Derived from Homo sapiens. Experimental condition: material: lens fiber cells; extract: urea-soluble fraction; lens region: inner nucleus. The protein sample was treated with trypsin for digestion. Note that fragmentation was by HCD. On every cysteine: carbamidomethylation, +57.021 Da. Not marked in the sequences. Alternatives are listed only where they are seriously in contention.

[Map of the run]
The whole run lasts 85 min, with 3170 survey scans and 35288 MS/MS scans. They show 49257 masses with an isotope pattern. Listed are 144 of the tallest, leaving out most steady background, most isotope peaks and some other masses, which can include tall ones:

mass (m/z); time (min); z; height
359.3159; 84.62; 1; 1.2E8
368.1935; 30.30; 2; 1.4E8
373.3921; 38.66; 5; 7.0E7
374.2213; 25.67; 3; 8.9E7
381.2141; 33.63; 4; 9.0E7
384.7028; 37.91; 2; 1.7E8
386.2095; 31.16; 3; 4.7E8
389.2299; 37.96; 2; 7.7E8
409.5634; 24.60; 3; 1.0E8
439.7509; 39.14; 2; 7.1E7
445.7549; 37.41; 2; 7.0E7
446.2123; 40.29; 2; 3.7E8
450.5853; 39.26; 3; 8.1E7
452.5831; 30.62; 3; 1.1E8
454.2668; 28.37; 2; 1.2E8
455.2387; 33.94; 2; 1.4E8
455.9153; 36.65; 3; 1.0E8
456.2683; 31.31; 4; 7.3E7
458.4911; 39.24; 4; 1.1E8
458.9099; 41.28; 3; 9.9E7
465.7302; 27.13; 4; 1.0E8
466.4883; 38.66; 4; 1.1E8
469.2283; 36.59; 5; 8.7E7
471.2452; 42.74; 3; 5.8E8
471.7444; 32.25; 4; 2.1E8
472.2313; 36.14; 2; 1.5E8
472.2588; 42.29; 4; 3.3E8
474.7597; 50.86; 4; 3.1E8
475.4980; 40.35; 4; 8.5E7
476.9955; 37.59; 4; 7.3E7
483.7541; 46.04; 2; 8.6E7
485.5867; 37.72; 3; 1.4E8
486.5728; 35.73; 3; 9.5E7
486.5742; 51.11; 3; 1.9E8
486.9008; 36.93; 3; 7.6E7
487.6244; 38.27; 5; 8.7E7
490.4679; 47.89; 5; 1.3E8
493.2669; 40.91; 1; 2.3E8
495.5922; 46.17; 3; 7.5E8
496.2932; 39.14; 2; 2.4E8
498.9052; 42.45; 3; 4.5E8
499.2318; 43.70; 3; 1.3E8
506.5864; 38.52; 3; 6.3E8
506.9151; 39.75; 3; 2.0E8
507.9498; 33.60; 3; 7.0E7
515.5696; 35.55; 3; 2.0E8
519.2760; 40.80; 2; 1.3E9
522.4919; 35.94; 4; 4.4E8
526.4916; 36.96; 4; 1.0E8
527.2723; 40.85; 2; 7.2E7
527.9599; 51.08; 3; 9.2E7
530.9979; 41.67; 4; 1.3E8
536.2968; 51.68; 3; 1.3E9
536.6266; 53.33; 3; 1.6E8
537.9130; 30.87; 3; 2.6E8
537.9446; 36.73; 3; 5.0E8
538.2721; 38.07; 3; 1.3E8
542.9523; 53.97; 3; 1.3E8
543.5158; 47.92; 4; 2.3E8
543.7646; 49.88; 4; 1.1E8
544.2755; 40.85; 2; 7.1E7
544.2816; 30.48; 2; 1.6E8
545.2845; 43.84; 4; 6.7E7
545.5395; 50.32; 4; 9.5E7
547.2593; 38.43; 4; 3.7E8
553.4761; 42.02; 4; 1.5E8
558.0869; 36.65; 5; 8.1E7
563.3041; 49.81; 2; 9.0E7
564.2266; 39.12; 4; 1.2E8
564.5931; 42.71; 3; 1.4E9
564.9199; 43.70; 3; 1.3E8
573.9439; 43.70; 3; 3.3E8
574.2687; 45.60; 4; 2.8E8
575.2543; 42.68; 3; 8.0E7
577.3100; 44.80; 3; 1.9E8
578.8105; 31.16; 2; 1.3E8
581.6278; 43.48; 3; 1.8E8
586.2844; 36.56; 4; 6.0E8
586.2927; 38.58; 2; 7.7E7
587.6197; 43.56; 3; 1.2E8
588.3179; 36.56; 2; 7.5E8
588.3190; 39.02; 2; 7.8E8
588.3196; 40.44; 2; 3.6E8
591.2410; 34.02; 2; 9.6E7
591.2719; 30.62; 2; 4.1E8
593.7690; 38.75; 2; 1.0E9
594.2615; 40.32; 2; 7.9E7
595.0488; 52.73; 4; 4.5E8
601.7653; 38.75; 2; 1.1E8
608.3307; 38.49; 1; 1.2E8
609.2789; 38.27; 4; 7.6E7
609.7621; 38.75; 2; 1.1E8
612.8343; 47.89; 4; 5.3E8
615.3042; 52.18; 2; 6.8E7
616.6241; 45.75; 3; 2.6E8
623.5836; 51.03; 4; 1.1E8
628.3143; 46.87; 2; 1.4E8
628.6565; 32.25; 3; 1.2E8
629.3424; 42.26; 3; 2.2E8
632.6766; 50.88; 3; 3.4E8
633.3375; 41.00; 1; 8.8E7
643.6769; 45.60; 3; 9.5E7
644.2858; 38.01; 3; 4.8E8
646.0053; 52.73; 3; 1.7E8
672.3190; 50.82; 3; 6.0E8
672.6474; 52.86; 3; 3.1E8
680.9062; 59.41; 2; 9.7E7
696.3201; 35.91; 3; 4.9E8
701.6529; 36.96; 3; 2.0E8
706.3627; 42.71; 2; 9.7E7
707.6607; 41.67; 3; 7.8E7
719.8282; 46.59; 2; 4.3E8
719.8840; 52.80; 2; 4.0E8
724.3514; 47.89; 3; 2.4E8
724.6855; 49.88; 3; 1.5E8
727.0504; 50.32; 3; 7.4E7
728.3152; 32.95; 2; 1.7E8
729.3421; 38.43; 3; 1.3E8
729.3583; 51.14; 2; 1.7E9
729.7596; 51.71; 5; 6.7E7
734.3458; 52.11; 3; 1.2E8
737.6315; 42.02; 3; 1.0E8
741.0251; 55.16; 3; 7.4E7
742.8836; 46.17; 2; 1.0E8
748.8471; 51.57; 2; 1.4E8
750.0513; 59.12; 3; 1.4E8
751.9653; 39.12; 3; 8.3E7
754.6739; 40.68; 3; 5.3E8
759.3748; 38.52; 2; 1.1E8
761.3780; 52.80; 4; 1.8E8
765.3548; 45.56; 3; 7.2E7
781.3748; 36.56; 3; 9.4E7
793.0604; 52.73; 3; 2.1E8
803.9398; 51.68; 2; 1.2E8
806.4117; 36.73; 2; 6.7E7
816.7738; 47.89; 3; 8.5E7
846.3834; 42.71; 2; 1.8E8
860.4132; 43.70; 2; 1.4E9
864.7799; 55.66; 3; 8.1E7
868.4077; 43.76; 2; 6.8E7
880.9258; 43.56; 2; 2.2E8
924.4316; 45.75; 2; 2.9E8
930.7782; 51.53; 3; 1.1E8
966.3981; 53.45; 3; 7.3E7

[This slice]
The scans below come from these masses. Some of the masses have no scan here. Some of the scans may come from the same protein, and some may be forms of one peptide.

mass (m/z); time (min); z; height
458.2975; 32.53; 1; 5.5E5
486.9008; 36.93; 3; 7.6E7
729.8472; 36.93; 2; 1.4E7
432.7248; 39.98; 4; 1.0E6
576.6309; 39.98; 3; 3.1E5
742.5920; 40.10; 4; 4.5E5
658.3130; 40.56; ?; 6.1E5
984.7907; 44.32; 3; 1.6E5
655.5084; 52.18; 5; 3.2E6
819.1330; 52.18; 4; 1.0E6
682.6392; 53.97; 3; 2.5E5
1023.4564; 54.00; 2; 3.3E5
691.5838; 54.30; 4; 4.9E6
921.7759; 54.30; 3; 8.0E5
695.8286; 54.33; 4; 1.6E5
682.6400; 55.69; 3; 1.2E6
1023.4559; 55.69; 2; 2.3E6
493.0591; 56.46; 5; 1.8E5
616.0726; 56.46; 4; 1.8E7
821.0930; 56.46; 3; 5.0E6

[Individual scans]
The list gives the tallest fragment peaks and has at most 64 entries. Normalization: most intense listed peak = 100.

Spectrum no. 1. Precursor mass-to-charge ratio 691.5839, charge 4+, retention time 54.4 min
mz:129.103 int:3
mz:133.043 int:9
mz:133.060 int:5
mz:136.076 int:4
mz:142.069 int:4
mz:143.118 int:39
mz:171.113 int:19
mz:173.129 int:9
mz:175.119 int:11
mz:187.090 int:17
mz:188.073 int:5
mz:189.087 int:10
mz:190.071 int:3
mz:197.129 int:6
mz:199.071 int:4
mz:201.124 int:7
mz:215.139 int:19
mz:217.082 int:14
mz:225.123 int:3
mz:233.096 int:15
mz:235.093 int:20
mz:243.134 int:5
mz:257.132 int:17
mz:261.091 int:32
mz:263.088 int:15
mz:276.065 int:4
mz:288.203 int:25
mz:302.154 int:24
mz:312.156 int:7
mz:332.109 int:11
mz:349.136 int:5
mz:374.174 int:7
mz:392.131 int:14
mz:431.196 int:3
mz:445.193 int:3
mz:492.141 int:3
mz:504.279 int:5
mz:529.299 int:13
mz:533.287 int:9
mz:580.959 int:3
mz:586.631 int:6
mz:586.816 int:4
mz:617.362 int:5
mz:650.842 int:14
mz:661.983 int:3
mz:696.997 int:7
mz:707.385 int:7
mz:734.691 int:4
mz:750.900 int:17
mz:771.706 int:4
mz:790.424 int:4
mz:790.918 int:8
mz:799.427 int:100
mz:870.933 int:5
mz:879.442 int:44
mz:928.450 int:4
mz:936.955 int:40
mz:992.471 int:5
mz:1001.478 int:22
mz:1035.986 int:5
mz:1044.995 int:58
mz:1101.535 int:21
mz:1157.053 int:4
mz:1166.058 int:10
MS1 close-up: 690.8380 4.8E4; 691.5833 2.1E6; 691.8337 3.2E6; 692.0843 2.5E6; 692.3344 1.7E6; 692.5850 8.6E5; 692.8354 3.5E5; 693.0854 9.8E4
Ions assigned:
175.119,y1
288.203,y2
504.279,y4
617.362,y5
529.299,y8(2+)
586.816,y9(2+)
650.842,y10(2+)
707.385,y11(2+)
750.900,y12(2+)
799.427,y13(2+)
533.287,y13(3+)
879.442,y14(2+)
586.631,y14(3+)
936.955,y15(2+)
1001.478,y16(2+)
1044.995,y17(2+)
696.997,y17(3+)
1101.535,y18(2+)
734.691,y18(3+)
1166.058,y19(2+)
171.113,b2
302.154,b3
790.424,y13-H2O(2+)
790.918,y13-NH3(2+)
870.933,y14-NH3(2+)
928.450,y15-NH3(2+)
992.471,y16-H2O(2+)
1035.986,y17-H2O(2+)
1157.053,y19-H2O(2+)
143.118,a2
173.129,int. LS-CO
189.087,int. SE-CO
199.071,int. SE-H2O
201.124,int. LS
215.139,int. EL-CO
217.082,int. SE
225.123,int. EL-H2O
233.096,int. ME-CO
235.093,int. MM-CO
243.134,int. EL
261.091,int. ME
263.088,int. MM
276.065,int. DC
332.109,int. SED
374.174,int. MEL
392.131,int. MME
445.193,int. LSED
492.141,int. SEDC
133.043,imm C(cam)
ID: GLMMELSEDCPSIQDRFHLSEIR
Confidence: 0.99
Lower-ranked matches: -

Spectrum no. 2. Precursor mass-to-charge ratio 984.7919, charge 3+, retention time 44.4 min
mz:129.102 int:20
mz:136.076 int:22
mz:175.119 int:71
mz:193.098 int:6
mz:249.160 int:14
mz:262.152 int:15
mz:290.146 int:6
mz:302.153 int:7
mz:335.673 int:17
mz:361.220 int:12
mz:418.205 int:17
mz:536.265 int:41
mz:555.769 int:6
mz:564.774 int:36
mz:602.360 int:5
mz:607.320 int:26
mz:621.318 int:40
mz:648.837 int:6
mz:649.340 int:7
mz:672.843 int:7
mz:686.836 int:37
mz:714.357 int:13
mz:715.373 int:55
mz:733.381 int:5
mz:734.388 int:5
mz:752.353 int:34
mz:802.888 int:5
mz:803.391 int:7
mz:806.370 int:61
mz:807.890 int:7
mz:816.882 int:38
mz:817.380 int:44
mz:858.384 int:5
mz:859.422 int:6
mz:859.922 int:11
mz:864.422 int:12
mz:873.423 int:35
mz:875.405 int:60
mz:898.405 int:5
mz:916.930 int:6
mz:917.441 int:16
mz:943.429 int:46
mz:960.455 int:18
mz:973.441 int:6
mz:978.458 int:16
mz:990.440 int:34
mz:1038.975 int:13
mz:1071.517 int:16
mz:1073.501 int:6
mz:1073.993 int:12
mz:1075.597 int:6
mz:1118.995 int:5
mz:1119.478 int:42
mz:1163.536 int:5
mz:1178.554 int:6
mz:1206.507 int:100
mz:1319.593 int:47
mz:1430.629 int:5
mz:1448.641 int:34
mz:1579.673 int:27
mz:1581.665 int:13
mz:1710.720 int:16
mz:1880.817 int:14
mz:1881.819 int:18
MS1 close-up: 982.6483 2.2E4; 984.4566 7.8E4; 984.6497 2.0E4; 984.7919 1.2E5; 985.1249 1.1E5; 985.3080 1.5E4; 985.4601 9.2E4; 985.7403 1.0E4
Ions assigned:
175.119,y1
290.146,y2
418.205,y3
715.373,y6
875.405,y7
990.440,y8
1119.478,y9
1206.507,y10
1319.593,y11
1448.641,y12
1579.673,y13
1710.720,y14
1880.817,y16
1073.501,y18(2+)
806.370,b6
943.429,b7
1071.517,b8
536.265,b8(2+)
564.774,b9(2+)
621.318,b10(2+)
686.836,b11(2+)
752.353,b12(2+)
816.882,b13(2+)
873.423,b14(2+)
916.930,b15(2+)
1038.975,b17(2+)
1118.995,b18(2+)
858.384,y7-NH3
1430.629,y12-H2O
555.769,b9-H2O(2+)
864.422,b14-H2O(2+)
249.160,a2
978.458,precursor-H2O(3+)
302.153,int. GLM
136.076,imm Y
817.380,b13(2+)+i
1073.993,y18(2+)+i
1881.819,y16+i
ID: LYEREDHKGLMMELSEDCPSIQDR via the M+1 peak
Confidence: 0.99
Lower-ranked matches: -

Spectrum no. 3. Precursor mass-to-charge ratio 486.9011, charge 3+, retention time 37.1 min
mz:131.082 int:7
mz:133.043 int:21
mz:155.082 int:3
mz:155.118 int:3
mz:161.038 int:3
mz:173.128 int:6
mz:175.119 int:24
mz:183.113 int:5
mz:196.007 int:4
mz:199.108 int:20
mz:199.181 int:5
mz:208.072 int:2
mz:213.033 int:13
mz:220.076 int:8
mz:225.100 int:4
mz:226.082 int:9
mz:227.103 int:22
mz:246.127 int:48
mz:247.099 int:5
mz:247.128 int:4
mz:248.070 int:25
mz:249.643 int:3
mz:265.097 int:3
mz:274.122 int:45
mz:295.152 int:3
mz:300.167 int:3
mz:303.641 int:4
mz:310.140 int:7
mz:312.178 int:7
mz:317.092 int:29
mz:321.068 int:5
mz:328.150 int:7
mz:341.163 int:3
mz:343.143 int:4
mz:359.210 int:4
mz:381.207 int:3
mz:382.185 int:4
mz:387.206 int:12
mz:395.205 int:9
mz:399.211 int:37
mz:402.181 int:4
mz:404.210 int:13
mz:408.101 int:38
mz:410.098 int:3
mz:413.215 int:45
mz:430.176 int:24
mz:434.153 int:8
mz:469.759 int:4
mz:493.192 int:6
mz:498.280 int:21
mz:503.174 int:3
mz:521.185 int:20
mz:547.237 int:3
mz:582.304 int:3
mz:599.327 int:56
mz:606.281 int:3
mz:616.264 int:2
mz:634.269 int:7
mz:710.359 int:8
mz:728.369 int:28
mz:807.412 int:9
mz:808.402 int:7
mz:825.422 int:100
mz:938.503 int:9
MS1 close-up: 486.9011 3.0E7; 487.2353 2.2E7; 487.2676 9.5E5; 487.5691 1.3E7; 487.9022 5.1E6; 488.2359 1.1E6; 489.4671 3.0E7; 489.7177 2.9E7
Ions assigned:
175.119,y1
312.178,y2
399.211,y3
498.280,y4
249.643,y4(2+)
599.327,y5
300.167,y5(2+)
728.369,y6
825.422,y7
413.215,y7(2+)
938.503,y8
469.759,y8(2+)
248.070,b2
408.101,b3
521.185,b4
634.269,b5
295.152,y2-NH3
382.185,y3-NH3
582.304,y5-NH3
710.359,y6-H2O
807.412,y7-H2O
808.402,y7-NH3
404.210,y7-H2O(2+)
503.174,b4-H2O
616.264,b5-H2O
220.076,a2
493.192,a4
199.108,int. PQ[+0.9840]-CO
225.100,int. SH
227.103,int. PQ[+0.9840]
246.127,int. CL-CO
274.122,int. CL
310.140,int. PQ[+0.9840]T-H2O
321.068,int. CC
328.150,int. PQ[+0.9840]T
387.206,int. CLI
434.153,int. CCL
547.237,int. CCLI
133.043,imm C(cam)
ID: SCCLIPQ[+0.9840]TVSHR
Confidence: 0.99
Lower-ranked matches: -

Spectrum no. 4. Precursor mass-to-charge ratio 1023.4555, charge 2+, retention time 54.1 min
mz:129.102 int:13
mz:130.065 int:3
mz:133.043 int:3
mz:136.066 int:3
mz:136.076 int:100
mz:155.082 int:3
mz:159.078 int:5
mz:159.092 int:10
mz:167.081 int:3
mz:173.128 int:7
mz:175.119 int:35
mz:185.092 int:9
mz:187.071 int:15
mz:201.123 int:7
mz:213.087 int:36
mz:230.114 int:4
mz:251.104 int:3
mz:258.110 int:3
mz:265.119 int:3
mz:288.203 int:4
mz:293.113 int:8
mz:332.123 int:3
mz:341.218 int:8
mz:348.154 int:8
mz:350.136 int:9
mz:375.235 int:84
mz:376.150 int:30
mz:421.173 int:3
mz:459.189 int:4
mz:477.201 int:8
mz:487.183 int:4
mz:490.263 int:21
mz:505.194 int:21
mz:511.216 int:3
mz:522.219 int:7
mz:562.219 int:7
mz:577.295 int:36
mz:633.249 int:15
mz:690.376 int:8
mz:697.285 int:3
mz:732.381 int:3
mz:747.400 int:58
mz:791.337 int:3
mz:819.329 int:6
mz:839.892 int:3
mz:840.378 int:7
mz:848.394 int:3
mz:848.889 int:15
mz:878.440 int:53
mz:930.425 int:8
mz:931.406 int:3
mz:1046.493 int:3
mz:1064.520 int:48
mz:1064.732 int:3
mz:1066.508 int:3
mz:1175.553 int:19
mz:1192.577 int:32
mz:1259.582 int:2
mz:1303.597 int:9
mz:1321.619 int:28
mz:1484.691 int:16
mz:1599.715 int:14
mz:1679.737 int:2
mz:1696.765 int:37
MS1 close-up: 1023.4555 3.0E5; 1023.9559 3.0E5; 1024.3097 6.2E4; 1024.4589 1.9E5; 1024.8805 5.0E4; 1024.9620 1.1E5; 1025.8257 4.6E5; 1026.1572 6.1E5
Ions assigned:
175.119,y1
288.203,y2
375.235,y3
490.263,y4
577.295,y5
690.376,y6
747.400,y7
878.440,y8
1064.520,y9
1192.577,y10
1321.619,y11
1484.691,y12
1599.715,y13
1696.765,y14
848.889,y14(2+)
930.425,y15(2+)
187.071,b2
350.136,b3
562.219,b5
1175.553,y10-NH3
1679.737,y14-NH3
840.378,y14-NH3(2+)
332.123,b3-H2O
159.078,a2
173.128,int. LS-CO
185.092,int. PD-CO
201.123,int. LS
213.087,int. PD
230.114,int. Q[+0.9840]Q-CO
258.110,int. Q[+0.9840]Q
265.119,int. EY-CO
293.113,int. EY
376.150,int. YPD
421.173,int. YQ[+0.9840]Q
505.194,int. EYPD
633.249,int. PDYQ[+0.9840]Q
819.329,int. PDYQ[+0.9840]QW
136.076,imm Y
159.092,imm W
ID: GEYPDYQ[+0.9840]QWMGLSDSIR
Confidence: 0.99
Lower-ranked matches: -

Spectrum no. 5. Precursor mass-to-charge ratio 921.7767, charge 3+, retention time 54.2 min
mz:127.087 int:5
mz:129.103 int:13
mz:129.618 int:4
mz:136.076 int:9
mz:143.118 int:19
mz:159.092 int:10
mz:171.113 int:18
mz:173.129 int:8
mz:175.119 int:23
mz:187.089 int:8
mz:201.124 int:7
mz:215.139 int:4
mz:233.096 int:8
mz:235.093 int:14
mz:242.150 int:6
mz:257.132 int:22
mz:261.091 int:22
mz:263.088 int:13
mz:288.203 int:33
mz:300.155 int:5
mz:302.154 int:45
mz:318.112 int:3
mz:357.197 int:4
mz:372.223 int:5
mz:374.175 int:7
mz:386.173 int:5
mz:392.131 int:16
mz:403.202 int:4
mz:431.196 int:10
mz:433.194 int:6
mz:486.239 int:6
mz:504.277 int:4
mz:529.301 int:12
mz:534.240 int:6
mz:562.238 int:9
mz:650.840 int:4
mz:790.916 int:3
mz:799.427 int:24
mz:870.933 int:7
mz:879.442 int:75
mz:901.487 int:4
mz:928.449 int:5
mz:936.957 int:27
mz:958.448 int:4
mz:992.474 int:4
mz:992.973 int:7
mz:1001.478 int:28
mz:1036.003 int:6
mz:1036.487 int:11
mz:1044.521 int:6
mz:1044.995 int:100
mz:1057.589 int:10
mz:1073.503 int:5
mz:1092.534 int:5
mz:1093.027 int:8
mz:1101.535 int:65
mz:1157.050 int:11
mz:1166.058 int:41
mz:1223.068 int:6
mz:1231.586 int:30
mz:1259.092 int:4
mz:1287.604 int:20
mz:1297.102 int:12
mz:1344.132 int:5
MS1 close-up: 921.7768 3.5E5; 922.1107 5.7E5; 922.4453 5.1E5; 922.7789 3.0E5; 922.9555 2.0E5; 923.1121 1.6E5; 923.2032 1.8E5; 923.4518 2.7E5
Same neutral mass as scan 1, in a different charge state and at about the same time. Recurring here: scan 1's y10(2+), y13(2+), y14(2+), y15(2+), y16(2+), y17(2+), y18(2+) and y19(2+).
Ions assigned:
175.119,y1
288.203,y2
504.277,y4
901.487,y7
1057.589,y8
529.301,y8(2+)
650.840,y10(2+)
799.427,y13(2+)
879.442,y14(2+)
936.957,y15(2+)
1001.478,y16(2+)
1044.995,y17(2+)
1101.535,y18(2+)
1166.058,y19(2+)
1231.586,y20(2+)
1297.102,y21(2+)
171.113,b2
302.154,b3
433.194,b4
562.238,b5
790.916,y13-NH3(2+)
870.933,y14-NH3(2+)
928.449,y15-NH3(2+)
992.474,y16-H2O(2+)
992.973,y16-NH3(2+)
1036.487,y17-NH3(2+)
1092.534,y18-H2O(2+)
1093.027,y18-NH3(2+)
1157.050,y19-H2O(2+)
1223.068,y20-NH3(2+)
143.118,a2
534.240,a5
173.129,int. LS-CO
201.124,int. LS
233.096,int. ME-CO
235.093,int. MM-CO
242.150,int. IQ
261.091,int. ME
263.088,int. MM
374.175,int. MEL
392.131,int. MME
ID: GLMMELSEDCPSIQDRFHLSEIR
Confidence: 0.99
Lower-ranked matches: -

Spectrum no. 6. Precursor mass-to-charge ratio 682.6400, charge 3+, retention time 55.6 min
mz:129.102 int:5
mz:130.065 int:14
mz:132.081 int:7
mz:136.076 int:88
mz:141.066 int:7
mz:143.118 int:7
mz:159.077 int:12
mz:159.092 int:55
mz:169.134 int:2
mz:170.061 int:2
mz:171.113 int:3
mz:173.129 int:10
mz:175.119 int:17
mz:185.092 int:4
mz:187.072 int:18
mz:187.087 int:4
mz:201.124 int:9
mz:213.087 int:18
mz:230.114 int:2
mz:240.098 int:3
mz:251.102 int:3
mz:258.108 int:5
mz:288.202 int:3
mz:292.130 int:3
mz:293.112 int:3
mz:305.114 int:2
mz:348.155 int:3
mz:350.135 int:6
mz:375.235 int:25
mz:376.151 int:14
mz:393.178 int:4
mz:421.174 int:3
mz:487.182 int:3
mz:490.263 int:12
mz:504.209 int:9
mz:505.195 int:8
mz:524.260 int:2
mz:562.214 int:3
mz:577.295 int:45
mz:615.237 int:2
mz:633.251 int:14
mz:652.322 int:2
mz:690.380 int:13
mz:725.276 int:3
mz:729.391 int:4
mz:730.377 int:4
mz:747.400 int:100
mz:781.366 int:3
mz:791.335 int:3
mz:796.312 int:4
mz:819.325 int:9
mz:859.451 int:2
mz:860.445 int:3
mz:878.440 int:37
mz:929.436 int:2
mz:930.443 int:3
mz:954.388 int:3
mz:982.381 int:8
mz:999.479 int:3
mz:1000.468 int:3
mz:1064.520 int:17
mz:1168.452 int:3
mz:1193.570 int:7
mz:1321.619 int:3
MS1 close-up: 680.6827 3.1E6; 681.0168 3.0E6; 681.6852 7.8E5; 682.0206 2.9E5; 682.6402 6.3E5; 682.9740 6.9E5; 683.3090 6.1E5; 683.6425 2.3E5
Same neutral mass as scan 4, at another charge, but 2 min later. A modification may sit on another residue here, which would move the fragments between the two sites. The peaks in common include that scan's y3, y4, y5, y6, y7, y8, y9 and y11.
Ions assigned:
175.119,y1
288.202,y2
375.235,y3
490.263,y4
577.295,y5
690.380,y6
747.400,y7
878.440,y8
1064.520,y9
1193.570,y10
1321.619,y11
187.072,b2
350.135,b3
562.214,b5
725.276,b6
982.381,b8
1168.452,b9
729.391,y7-H2O
730.377,y7-NH3
159.077,a2
954.388,a8
143.118,int. GL-CO
171.113,int. GL
173.129,int. LS-CO
185.092,int. PD-CO
201.124,int. LS
213.087,int. PD
230.114,int. QQ[+0.9840]-CO
258.108,int. QQ[+0.9840]
292.130,int. YQ
293.112,int. EY
376.151,int. YPD
421.174,int. YQQ[+0.9840]
504.209,int. PDYQ
505.195,int. EYPD
633.251,int. PDYQQ[+0.9840]
136.076,imm Y
159.092,imm W
ID: GEYPDYQQ[+0.9840]WMGLSDSIR
Confidence: 0.90
Lower-ranked matches: GEYPDYQ[+0.9840]QWMGLSDSIR, probability 0.05

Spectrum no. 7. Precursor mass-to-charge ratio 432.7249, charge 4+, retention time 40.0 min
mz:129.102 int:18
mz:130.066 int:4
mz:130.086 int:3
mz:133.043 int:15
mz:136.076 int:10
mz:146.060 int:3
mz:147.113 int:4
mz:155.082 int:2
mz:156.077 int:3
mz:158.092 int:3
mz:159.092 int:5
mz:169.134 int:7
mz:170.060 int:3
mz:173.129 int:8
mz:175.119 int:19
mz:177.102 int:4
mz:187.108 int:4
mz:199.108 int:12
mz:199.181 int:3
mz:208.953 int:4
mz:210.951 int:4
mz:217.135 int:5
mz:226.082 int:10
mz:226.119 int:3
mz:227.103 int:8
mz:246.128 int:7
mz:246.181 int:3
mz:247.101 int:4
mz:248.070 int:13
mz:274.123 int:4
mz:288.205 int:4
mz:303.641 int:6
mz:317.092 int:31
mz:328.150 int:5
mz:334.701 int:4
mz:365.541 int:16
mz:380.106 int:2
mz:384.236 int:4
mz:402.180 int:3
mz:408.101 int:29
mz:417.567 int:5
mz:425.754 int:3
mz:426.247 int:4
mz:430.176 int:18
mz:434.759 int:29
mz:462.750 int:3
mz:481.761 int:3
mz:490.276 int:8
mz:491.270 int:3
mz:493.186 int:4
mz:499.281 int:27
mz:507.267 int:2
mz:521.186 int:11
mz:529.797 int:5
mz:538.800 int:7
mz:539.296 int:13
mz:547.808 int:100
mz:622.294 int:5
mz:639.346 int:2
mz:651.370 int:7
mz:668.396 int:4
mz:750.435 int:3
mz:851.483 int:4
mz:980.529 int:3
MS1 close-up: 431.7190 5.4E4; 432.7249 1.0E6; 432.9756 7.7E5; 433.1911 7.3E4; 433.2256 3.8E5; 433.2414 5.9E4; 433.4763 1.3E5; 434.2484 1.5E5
Against scan 3, this peptide measures about 269.19 Da heavier. Shared peaks include that scan's b2, b3, b4 and y1. Moved by the same mass, divided by the ion's charge: scan 3's y3 to 668.396 (y5 here), y4(2+) to 384.236 (y6(2+) here), y5(2+) to 434.759 (y7(2+) here), y7(2+) to 547.808 (y9(2+) here).
Ions assigned:
175.119,y1
288.205,y2
668.396,y5
334.701,y5(2+)
384.236,y6(2+)
434.759,y7(2+)
499.281,y8(2+)
547.808,y9(2+)
365.541,y9(3+)
248.070,b2
408.101,b3
521.186,b4
158.092,y1-NH3
651.370,y5-NH3
750.435,y6-NH3
851.483,y7-NH3
425.754,y7-H2O(2+)
426.247,y7-NH3(2+)
980.529,y8-NH3
490.276,y8-H2O(2+)
538.800,y9-H2O(2+)
539.296,y9-NH3(2+)
380.106,a3
187.108,int. VS
199.108,int. PQ[+0.9840]-CO
227.103,int. PQ[+0.9840]
246.128,int. CL-CO
274.123,int. CL
328.150,int. PQ[+0.9840]T
133.043,imm C(cam)
ID: SCCLIPQ[+0.9840]TVSHRLR
Confidence: 0.99
Lower-ranked matches: -

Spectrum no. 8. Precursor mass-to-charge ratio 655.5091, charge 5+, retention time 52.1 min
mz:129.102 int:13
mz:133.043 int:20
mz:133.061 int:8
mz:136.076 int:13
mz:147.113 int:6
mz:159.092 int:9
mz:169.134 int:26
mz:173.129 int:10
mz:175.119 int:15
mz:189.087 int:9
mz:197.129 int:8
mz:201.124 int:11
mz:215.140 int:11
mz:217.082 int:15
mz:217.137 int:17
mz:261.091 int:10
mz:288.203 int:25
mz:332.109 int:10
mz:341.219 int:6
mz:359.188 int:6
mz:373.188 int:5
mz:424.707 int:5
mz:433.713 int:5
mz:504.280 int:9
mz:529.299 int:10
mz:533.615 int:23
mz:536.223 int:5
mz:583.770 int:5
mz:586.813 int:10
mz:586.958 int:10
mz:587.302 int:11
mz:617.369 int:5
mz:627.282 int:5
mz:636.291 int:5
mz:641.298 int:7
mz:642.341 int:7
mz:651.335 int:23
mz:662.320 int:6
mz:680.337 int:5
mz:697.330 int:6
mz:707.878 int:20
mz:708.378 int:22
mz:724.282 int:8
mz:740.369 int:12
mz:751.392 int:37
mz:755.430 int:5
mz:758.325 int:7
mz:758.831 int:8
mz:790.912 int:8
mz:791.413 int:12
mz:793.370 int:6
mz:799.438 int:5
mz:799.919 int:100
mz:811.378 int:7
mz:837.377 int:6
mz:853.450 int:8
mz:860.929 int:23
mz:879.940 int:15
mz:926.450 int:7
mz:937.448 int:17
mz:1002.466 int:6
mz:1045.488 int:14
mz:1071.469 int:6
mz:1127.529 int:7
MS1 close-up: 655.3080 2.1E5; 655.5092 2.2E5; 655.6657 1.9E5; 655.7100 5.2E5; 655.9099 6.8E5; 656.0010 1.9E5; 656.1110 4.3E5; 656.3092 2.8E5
Relative to scan 5, the neutral mass is about 510.20 Da heavier. Shared peaks include that scan's y1, y2, y4 and y8(2+).
Ions assigned:
175.119,y1
288.203,y2
504.280,y4
529.299,y8(2+)
586.813,y9(2+)
651.335,y10(2+)
707.878,y11(2+)
751.392,y12(2+)
799.919,y13(2+)
533.615,y13(3+)
879.940,y14(2+)
586.958,y14(3+)
937.448,y15(2+)
1045.488,y17(2+)
697.330,y17(3+)
680.337,b6
811.378,b7
1071.469,b9
636.291,b11(2+)
758.325,b13(2+)
790.912,y13-H2O(2+)
791.413,y13-NH3(2+)
793.370,b7-H2O
583.770,b10-H2O(2+)
627.282,b11-H2O(2+)
217.082,a2
173.129,int. LS-CO
201.124,int. LS
261.091,int. ME
332.109,int. SED
133.043,imm C(cam)
708.378,y11(2+)+i
758.831,b13(2+)+i
ID: EDHKGLMMELSEDCPSIQ[+0.9840]DRFHLSEIR
Confidence: 0.98
Lower-ranked matches: -

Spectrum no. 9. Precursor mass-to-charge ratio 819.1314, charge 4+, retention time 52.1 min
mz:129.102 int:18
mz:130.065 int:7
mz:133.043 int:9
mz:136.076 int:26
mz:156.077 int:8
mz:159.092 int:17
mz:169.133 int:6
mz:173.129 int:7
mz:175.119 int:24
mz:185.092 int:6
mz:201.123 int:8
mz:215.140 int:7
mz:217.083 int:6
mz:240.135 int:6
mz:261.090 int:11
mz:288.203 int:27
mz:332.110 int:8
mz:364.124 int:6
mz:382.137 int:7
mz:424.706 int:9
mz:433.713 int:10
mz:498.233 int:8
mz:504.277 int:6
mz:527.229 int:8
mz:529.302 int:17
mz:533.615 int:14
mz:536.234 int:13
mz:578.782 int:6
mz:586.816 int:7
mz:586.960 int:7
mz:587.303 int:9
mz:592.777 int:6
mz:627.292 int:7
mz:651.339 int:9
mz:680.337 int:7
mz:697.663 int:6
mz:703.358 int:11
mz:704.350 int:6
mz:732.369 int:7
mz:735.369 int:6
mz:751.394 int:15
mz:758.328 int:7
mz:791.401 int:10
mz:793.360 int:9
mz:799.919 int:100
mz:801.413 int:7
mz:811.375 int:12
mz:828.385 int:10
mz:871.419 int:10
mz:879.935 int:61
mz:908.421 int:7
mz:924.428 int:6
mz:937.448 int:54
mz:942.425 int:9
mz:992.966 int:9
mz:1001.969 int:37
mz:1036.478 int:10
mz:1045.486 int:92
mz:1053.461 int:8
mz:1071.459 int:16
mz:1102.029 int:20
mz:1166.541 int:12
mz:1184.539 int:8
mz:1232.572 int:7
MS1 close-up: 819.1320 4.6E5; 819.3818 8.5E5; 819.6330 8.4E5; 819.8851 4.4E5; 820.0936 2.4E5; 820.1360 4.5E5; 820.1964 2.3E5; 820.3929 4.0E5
The same neutral mass as scan 8, at another charge and at about the same time. Shared peaks include that scan's y10(2+), y12(2+), y13(2+), y13(3+), y14(2+), y14(3+), y15(2+) and y17(2+).
Ions assigned:
175.119,y1
288.203,y2
504.277,y4
529.302,y8(2+)
586.816,y9(2+)
651.339,y10(2+)
751.394,y12(2+)
799.919,y13(2+)
533.615,y13(3+)
879.935,y14(2+)
586.960,y14(3+)
937.448,y15(2+)
1001.969,y16(2+)
1045.486,y17(2+)
1102.029,y18(2+)
1166.541,y19(2+)
382.137,b3
680.337,b6
811.375,b7
942.425,b8
1071.459,b9
536.234,b9(2+)
1184.539,b10
592.777,b10(2+)
758.328,b13(2+)
791.401,y13-NH3(2+)
871.419,y14-NH3(2+)
992.966,y16-H2O(2+)
1036.478,y17-H2O(2+)
364.124,b3-H2O
793.360,b7-H2O
1053.461,b9-H2O
527.229,b9-H2O(2+)
627.292,b11-H2O(2+)
217.083,a2
173.129,int. LS-CO
185.092,int. PS
201.123,int. LS
261.090,int. ME
332.110,int. SED
133.043,imm C(cam)
ID: EDHKGLMMELSEDCPSIQ[+0.9840]DRFHLSEIR
Confidence: 0.95
Lower-ranked matches: -

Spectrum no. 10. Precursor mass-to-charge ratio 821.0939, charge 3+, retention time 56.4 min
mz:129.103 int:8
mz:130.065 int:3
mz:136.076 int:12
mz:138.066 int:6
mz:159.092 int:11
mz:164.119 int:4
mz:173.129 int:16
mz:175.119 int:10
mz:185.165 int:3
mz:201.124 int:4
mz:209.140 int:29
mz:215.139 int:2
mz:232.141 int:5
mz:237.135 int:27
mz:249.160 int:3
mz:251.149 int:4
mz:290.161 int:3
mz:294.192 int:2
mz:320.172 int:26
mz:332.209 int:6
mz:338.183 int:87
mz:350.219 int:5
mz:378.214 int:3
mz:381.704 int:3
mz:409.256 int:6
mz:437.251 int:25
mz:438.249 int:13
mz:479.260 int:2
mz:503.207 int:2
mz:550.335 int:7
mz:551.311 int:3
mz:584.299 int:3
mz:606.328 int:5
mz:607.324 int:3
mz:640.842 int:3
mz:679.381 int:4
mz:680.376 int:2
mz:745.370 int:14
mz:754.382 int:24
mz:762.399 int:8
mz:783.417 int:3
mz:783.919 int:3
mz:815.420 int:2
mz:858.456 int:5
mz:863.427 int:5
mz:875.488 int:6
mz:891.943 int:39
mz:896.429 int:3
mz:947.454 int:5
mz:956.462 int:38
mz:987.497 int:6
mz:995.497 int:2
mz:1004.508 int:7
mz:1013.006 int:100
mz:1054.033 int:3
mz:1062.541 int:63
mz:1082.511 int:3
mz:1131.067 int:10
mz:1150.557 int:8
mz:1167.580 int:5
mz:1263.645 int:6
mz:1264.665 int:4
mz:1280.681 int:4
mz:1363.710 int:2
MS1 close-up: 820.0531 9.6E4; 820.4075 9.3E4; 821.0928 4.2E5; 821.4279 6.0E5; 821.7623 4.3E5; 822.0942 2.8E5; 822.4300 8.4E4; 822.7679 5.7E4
Ions assigned:
175.119,y1
232.141,y2
551.311,y4
762.399,y6
381.704,y6(2+)
875.488,y7
438.249,y7(2+)
1167.580,y9
584.299,y9(2+)
1280.681,y10
640.842,y10(2+)
783.417,y12(2+)
863.427,y13(2+)
891.943,y14(2+)
956.462,y15(2+)
1013.006,y16(2+)
1062.541,y17(2+)
1131.067,y18(2+)
754.382,y18(3+)
201.124,b2
338.183,b3
437.251,b4
550.335,b5
679.381,b6
896.429,b8
1082.511,b9
745.370,y6-NH3
858.456,y7-NH3
987.497,y8-NH3
1150.557,y9-NH3
1263.645,y10-NH3
1054.033,y17-NH3(2+)
320.172,b3-H2O
947.454,b16-NH3(2+)
173.129,a2
409.256,a4
815.420,precursor-NH3(3+)
209.140,int. HV-CO
237.135,int. HV
251.149,int. LH
350.219,int. LHV
479.260,int. HVLE
503.207,int. GCWV
136.076,imm Y
159.092,imm W
783.919,y12(2+)+i
ID: SLHVLEGCWVLYELPNYRGR
Confidence: 0.99
Lower-ranked matches: -

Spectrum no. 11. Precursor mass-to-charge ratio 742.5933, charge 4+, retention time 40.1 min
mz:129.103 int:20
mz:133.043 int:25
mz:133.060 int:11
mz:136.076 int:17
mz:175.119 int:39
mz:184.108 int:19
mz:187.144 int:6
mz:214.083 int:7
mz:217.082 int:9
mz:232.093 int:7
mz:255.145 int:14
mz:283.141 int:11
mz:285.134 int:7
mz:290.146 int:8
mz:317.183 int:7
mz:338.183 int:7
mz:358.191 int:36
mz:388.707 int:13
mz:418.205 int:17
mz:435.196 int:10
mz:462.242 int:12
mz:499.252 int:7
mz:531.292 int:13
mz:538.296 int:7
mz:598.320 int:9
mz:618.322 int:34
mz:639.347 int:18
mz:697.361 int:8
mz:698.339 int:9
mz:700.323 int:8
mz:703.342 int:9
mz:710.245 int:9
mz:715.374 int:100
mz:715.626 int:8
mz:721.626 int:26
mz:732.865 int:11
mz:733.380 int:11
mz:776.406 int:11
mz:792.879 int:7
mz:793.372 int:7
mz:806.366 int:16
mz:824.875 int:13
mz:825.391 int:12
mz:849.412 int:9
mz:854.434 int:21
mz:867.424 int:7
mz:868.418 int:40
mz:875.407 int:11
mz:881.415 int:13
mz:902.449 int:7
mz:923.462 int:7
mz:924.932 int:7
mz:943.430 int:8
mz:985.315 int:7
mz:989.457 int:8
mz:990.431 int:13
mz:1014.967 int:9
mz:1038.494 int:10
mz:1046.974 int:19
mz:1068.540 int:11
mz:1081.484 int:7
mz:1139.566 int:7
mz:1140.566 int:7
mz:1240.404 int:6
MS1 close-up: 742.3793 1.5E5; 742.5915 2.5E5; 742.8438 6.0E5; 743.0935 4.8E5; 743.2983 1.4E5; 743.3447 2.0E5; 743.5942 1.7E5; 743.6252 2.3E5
Ions assigned:
175.119,y1
290.146,y2
418.205,y3
531.292,y4
618.322,y5
715.374,y6
358.191,y6(2+)
875.407,y7
990.431,y8
1081.484,y18(2+)
806.366,b6
943.430,b7
824.875,b13(2+)
881.415,b14(2+)
924.932,b15(2+)
989.457,b16(2+)
1046.974,b17(2+)
697.361,y6-H2O
698.339,y6-NH3
217.082,int. SE
133.043,imm C(cam)
136.076,imm Y
ID: LYEREDHKGLM[+15.9949]MELSEDCPSIQDR
Confidence: 0.55
Lower-ranked matches: LYEREDHKGLMM[+15.9949]ELSEDCPSIQDR, probability 0.45

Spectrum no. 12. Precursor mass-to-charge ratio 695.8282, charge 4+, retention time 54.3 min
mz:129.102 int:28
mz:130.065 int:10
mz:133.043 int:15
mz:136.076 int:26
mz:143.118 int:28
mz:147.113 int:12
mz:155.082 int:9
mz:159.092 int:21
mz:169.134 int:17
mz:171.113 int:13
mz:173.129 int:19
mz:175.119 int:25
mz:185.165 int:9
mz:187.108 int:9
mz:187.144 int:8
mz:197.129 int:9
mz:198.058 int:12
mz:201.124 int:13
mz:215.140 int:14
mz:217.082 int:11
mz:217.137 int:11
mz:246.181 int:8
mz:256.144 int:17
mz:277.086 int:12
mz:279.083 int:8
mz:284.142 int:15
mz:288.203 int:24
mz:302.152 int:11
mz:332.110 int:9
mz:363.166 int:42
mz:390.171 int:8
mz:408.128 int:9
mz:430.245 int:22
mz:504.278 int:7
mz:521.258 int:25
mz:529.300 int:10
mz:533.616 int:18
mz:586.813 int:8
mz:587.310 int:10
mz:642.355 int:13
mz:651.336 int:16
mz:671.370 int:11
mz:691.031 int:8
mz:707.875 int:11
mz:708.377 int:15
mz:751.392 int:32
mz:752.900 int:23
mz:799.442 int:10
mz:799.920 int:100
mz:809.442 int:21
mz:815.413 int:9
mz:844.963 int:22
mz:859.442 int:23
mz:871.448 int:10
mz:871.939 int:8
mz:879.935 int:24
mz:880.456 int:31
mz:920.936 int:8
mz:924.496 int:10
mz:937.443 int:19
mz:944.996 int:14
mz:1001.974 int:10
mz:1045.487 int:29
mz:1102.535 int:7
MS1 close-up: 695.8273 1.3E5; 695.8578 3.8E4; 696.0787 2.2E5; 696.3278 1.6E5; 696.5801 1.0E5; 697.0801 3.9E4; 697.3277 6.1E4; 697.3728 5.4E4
Against scan 5, this peptide measures about 16.98 Da heavier. Recurring here: that scan's b2, b3, y1, y2, y4 and y8(2+).
Ions assigned:
175.119,y1
288.203,y2
504.278,y4
529.300,y8(2+)
586.813,y9(2+)
651.336,y10(2+)
707.875,y11(2+)
751.392,y12(2+)
799.920,y13(2+)
533.616,y13(3+)
879.935,y14(2+)
937.443,y15(2+)
1001.974,y16(2+)
1045.487,y17(2+)
171.113,b2
302.152,b3
284.142,b3-H2O
143.118,a2
332.110,int. SED
390.171,int. M[+15.9949]EL
408.128,int. MM[+15.9949]E
133.043,imm C(cam)
587.310,y9(2+)+i
708.377,y11(2+)+i
ID: GLMM[+15.9949]ELSEDCPSIQ[+0.9840]DRFHLSEIR
Confidence: 0.85
Lower-ranked matches: GLM[+15.9949]MELSEDCPSIQ[+0.9840]DRFHLSEIR, probability 0.15

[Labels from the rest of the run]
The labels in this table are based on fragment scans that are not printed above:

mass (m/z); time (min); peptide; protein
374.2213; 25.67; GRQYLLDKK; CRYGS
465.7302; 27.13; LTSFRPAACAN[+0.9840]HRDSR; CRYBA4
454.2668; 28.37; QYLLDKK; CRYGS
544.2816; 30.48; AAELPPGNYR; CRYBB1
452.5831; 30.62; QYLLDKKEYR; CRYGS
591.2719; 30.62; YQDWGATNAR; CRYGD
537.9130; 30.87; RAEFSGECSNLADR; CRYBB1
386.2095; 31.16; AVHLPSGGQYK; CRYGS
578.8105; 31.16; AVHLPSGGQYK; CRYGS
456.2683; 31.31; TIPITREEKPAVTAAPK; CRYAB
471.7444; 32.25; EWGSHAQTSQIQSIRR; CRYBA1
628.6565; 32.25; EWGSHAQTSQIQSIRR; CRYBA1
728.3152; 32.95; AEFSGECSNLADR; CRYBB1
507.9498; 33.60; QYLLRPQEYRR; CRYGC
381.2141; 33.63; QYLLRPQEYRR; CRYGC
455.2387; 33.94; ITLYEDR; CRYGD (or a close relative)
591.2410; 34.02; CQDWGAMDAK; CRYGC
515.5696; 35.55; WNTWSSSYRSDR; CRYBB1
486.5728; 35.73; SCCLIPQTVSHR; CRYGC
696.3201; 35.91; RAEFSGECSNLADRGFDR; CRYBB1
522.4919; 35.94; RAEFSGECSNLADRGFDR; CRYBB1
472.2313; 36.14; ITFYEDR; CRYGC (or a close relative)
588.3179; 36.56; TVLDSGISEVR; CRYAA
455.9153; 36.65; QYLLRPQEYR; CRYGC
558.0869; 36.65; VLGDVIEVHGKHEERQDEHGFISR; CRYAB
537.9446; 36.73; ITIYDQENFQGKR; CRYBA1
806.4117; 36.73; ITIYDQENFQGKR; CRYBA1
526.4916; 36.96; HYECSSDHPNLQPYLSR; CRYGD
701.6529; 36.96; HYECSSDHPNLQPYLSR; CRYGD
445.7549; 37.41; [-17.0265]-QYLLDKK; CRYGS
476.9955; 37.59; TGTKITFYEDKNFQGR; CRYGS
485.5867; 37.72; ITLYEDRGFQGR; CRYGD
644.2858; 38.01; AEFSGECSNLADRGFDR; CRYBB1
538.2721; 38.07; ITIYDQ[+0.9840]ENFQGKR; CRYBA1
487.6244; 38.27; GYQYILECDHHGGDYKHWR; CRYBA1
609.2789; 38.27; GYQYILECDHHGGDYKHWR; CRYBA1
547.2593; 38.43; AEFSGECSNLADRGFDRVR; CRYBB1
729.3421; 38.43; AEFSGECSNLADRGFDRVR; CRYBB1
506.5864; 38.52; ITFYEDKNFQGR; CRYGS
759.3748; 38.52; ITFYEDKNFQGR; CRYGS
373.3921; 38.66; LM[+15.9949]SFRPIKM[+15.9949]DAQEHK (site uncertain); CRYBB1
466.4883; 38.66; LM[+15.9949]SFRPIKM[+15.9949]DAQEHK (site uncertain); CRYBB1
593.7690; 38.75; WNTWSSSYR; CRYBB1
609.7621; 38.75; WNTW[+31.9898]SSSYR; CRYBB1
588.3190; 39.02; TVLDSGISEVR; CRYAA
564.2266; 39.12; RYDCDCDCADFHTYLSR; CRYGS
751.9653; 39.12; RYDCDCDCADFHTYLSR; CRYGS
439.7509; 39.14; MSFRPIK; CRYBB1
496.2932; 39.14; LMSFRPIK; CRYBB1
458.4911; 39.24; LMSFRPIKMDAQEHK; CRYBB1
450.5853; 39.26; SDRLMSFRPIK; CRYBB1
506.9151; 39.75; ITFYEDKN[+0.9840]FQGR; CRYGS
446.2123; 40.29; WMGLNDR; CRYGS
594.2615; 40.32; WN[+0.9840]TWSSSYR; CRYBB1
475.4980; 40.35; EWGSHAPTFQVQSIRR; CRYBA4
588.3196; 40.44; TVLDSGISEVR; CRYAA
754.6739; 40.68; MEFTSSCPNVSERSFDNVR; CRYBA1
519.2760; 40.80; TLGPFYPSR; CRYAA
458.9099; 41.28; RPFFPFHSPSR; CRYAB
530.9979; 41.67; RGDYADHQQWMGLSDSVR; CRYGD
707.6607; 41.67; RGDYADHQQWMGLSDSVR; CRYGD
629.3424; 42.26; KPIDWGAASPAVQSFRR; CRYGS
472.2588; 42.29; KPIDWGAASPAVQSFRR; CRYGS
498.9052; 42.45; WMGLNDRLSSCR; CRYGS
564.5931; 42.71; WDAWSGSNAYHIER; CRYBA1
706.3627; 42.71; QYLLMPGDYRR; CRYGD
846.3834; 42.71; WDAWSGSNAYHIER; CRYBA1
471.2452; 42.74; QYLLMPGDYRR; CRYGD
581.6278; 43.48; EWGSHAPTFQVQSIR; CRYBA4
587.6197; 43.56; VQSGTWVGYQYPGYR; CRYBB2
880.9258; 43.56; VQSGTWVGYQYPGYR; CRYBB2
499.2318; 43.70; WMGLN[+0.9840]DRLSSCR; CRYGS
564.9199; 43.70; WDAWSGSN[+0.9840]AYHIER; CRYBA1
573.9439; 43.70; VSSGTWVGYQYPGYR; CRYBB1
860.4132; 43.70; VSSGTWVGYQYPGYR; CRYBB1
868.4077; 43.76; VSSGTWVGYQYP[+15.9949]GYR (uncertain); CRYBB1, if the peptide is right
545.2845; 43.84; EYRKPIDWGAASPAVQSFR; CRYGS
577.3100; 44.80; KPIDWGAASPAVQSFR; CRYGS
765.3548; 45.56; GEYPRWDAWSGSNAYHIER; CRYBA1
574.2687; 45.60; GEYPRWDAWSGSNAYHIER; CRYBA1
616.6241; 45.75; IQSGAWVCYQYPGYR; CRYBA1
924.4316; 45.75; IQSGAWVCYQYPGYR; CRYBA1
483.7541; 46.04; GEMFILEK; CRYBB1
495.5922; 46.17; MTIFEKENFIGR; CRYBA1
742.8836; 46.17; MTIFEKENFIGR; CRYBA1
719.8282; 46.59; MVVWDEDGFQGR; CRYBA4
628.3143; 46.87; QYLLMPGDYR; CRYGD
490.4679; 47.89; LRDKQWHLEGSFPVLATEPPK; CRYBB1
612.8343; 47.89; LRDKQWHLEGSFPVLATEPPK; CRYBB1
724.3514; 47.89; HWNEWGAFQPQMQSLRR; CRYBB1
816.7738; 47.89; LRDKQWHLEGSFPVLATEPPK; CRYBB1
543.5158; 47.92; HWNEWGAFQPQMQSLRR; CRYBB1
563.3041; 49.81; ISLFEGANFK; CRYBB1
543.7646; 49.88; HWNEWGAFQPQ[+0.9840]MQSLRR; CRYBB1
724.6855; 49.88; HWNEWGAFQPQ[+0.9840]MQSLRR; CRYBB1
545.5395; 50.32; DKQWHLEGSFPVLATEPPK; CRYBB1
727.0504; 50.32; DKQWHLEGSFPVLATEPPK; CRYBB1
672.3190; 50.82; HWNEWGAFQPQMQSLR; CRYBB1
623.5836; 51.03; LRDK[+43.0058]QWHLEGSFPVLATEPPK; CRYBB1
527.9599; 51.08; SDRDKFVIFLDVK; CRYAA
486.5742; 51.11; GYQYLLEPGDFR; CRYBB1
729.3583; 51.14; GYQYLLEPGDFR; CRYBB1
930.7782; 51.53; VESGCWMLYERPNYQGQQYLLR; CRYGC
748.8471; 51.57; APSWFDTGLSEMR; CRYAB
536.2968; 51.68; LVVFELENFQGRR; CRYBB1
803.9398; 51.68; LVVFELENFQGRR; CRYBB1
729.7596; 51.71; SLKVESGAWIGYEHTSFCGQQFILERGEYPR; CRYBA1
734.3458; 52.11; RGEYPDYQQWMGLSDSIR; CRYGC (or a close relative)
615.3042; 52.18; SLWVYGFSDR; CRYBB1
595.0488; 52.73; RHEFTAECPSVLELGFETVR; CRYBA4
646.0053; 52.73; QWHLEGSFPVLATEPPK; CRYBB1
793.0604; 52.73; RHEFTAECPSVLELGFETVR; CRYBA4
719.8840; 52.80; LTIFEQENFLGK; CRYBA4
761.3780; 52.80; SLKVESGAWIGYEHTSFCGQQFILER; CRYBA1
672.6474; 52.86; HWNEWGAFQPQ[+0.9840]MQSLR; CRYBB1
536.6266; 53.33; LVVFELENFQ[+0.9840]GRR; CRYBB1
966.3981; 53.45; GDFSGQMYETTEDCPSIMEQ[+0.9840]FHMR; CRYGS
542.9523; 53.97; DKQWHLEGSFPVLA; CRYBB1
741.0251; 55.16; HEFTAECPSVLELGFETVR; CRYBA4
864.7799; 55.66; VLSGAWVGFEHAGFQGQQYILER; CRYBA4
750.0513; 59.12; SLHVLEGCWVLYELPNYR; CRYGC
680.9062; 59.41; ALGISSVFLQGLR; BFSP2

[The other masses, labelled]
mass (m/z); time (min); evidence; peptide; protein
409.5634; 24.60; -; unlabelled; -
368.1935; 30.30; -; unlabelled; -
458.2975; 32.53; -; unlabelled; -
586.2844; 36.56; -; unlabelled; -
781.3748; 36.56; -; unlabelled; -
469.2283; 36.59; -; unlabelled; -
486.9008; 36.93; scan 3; SCCLIPQ[+0.9840]TVSHR; CRYGC
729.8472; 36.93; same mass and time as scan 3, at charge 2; SCCLIPQ[+0.9840]TVSHR; CRYGC
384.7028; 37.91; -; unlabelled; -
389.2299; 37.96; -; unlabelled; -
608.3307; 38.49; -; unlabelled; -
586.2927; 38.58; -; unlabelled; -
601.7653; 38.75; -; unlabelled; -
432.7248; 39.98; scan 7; SCCLIPQ[+0.9840]TVSHRLR; CRYGC
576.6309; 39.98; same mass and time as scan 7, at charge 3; SCCLIPQ[+0.9840]TVSHRLR; CRYGC
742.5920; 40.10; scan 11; LYEREDHKGLM[+15.9949]MELSEDCPSIQDR (site uncertain); CRYGC
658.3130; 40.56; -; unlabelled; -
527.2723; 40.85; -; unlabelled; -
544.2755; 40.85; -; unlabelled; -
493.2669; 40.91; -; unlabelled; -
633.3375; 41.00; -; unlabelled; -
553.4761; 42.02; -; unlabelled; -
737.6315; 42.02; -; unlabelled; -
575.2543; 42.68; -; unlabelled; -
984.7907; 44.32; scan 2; LYEREDHKGLMMELSEDCPSIQDR via the M+1 peak; CRYGC
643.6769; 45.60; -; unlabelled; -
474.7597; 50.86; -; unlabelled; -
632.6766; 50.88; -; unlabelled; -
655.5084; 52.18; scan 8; EDHKGLMMELSEDCPSIQ[+0.9840]DRFHLSEIR; CRYGC
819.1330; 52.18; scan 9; EDHKGLMMELSEDCPSIQ[+0.9840]DRFHLSEIR; CRYGC
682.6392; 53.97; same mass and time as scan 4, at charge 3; GEYPDYQ[+0.9840]QWMGLSDSIR; CRYGC (or a close relative)
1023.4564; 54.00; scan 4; GEYPDYQ[+0.9840]QWMGLSDSIR; CRYGC (or a close relative)
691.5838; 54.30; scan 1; GLMMELSEDCPSIQDRFHLSEIR; CRYGC
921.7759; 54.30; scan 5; GLMMELSEDCPSIQDRFHLSEIR; CRYGC
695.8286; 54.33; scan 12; GLMM[+15.9949]ELSEDCPSIQ[+0.9840]DRFHLSEIR (site uncertain); CRYGC
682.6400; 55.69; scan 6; GEYPDYQQ[+0.9840]WMGLSDSIR (site uncertain); CRYGC (or a close relative)
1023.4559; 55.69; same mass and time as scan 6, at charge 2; GEYPDYQQ[+0.9840]WMGLSDSIR (site uncertain); CRYGC (or a close relative)
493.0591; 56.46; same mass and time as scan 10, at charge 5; SLHVLEGCWVLYELPNYRGR; CRYGC
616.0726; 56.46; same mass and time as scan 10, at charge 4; SLHVLEGCWVLYELPNYRGR; CRYGC
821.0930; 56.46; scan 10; SLHVLEGCWVLYELPNYRGR; CRYGC
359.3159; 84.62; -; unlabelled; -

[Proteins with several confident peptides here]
- Scans 1, 2, 3, 4, 5, 6, 7, 8, 9, 10, 11 and 12: 7 peptides of Gamma-crystallin C (CRYGC, P07315). These scans cover residues 61-142 of its 174 residues. 1 of the peptides could also come from a close relative.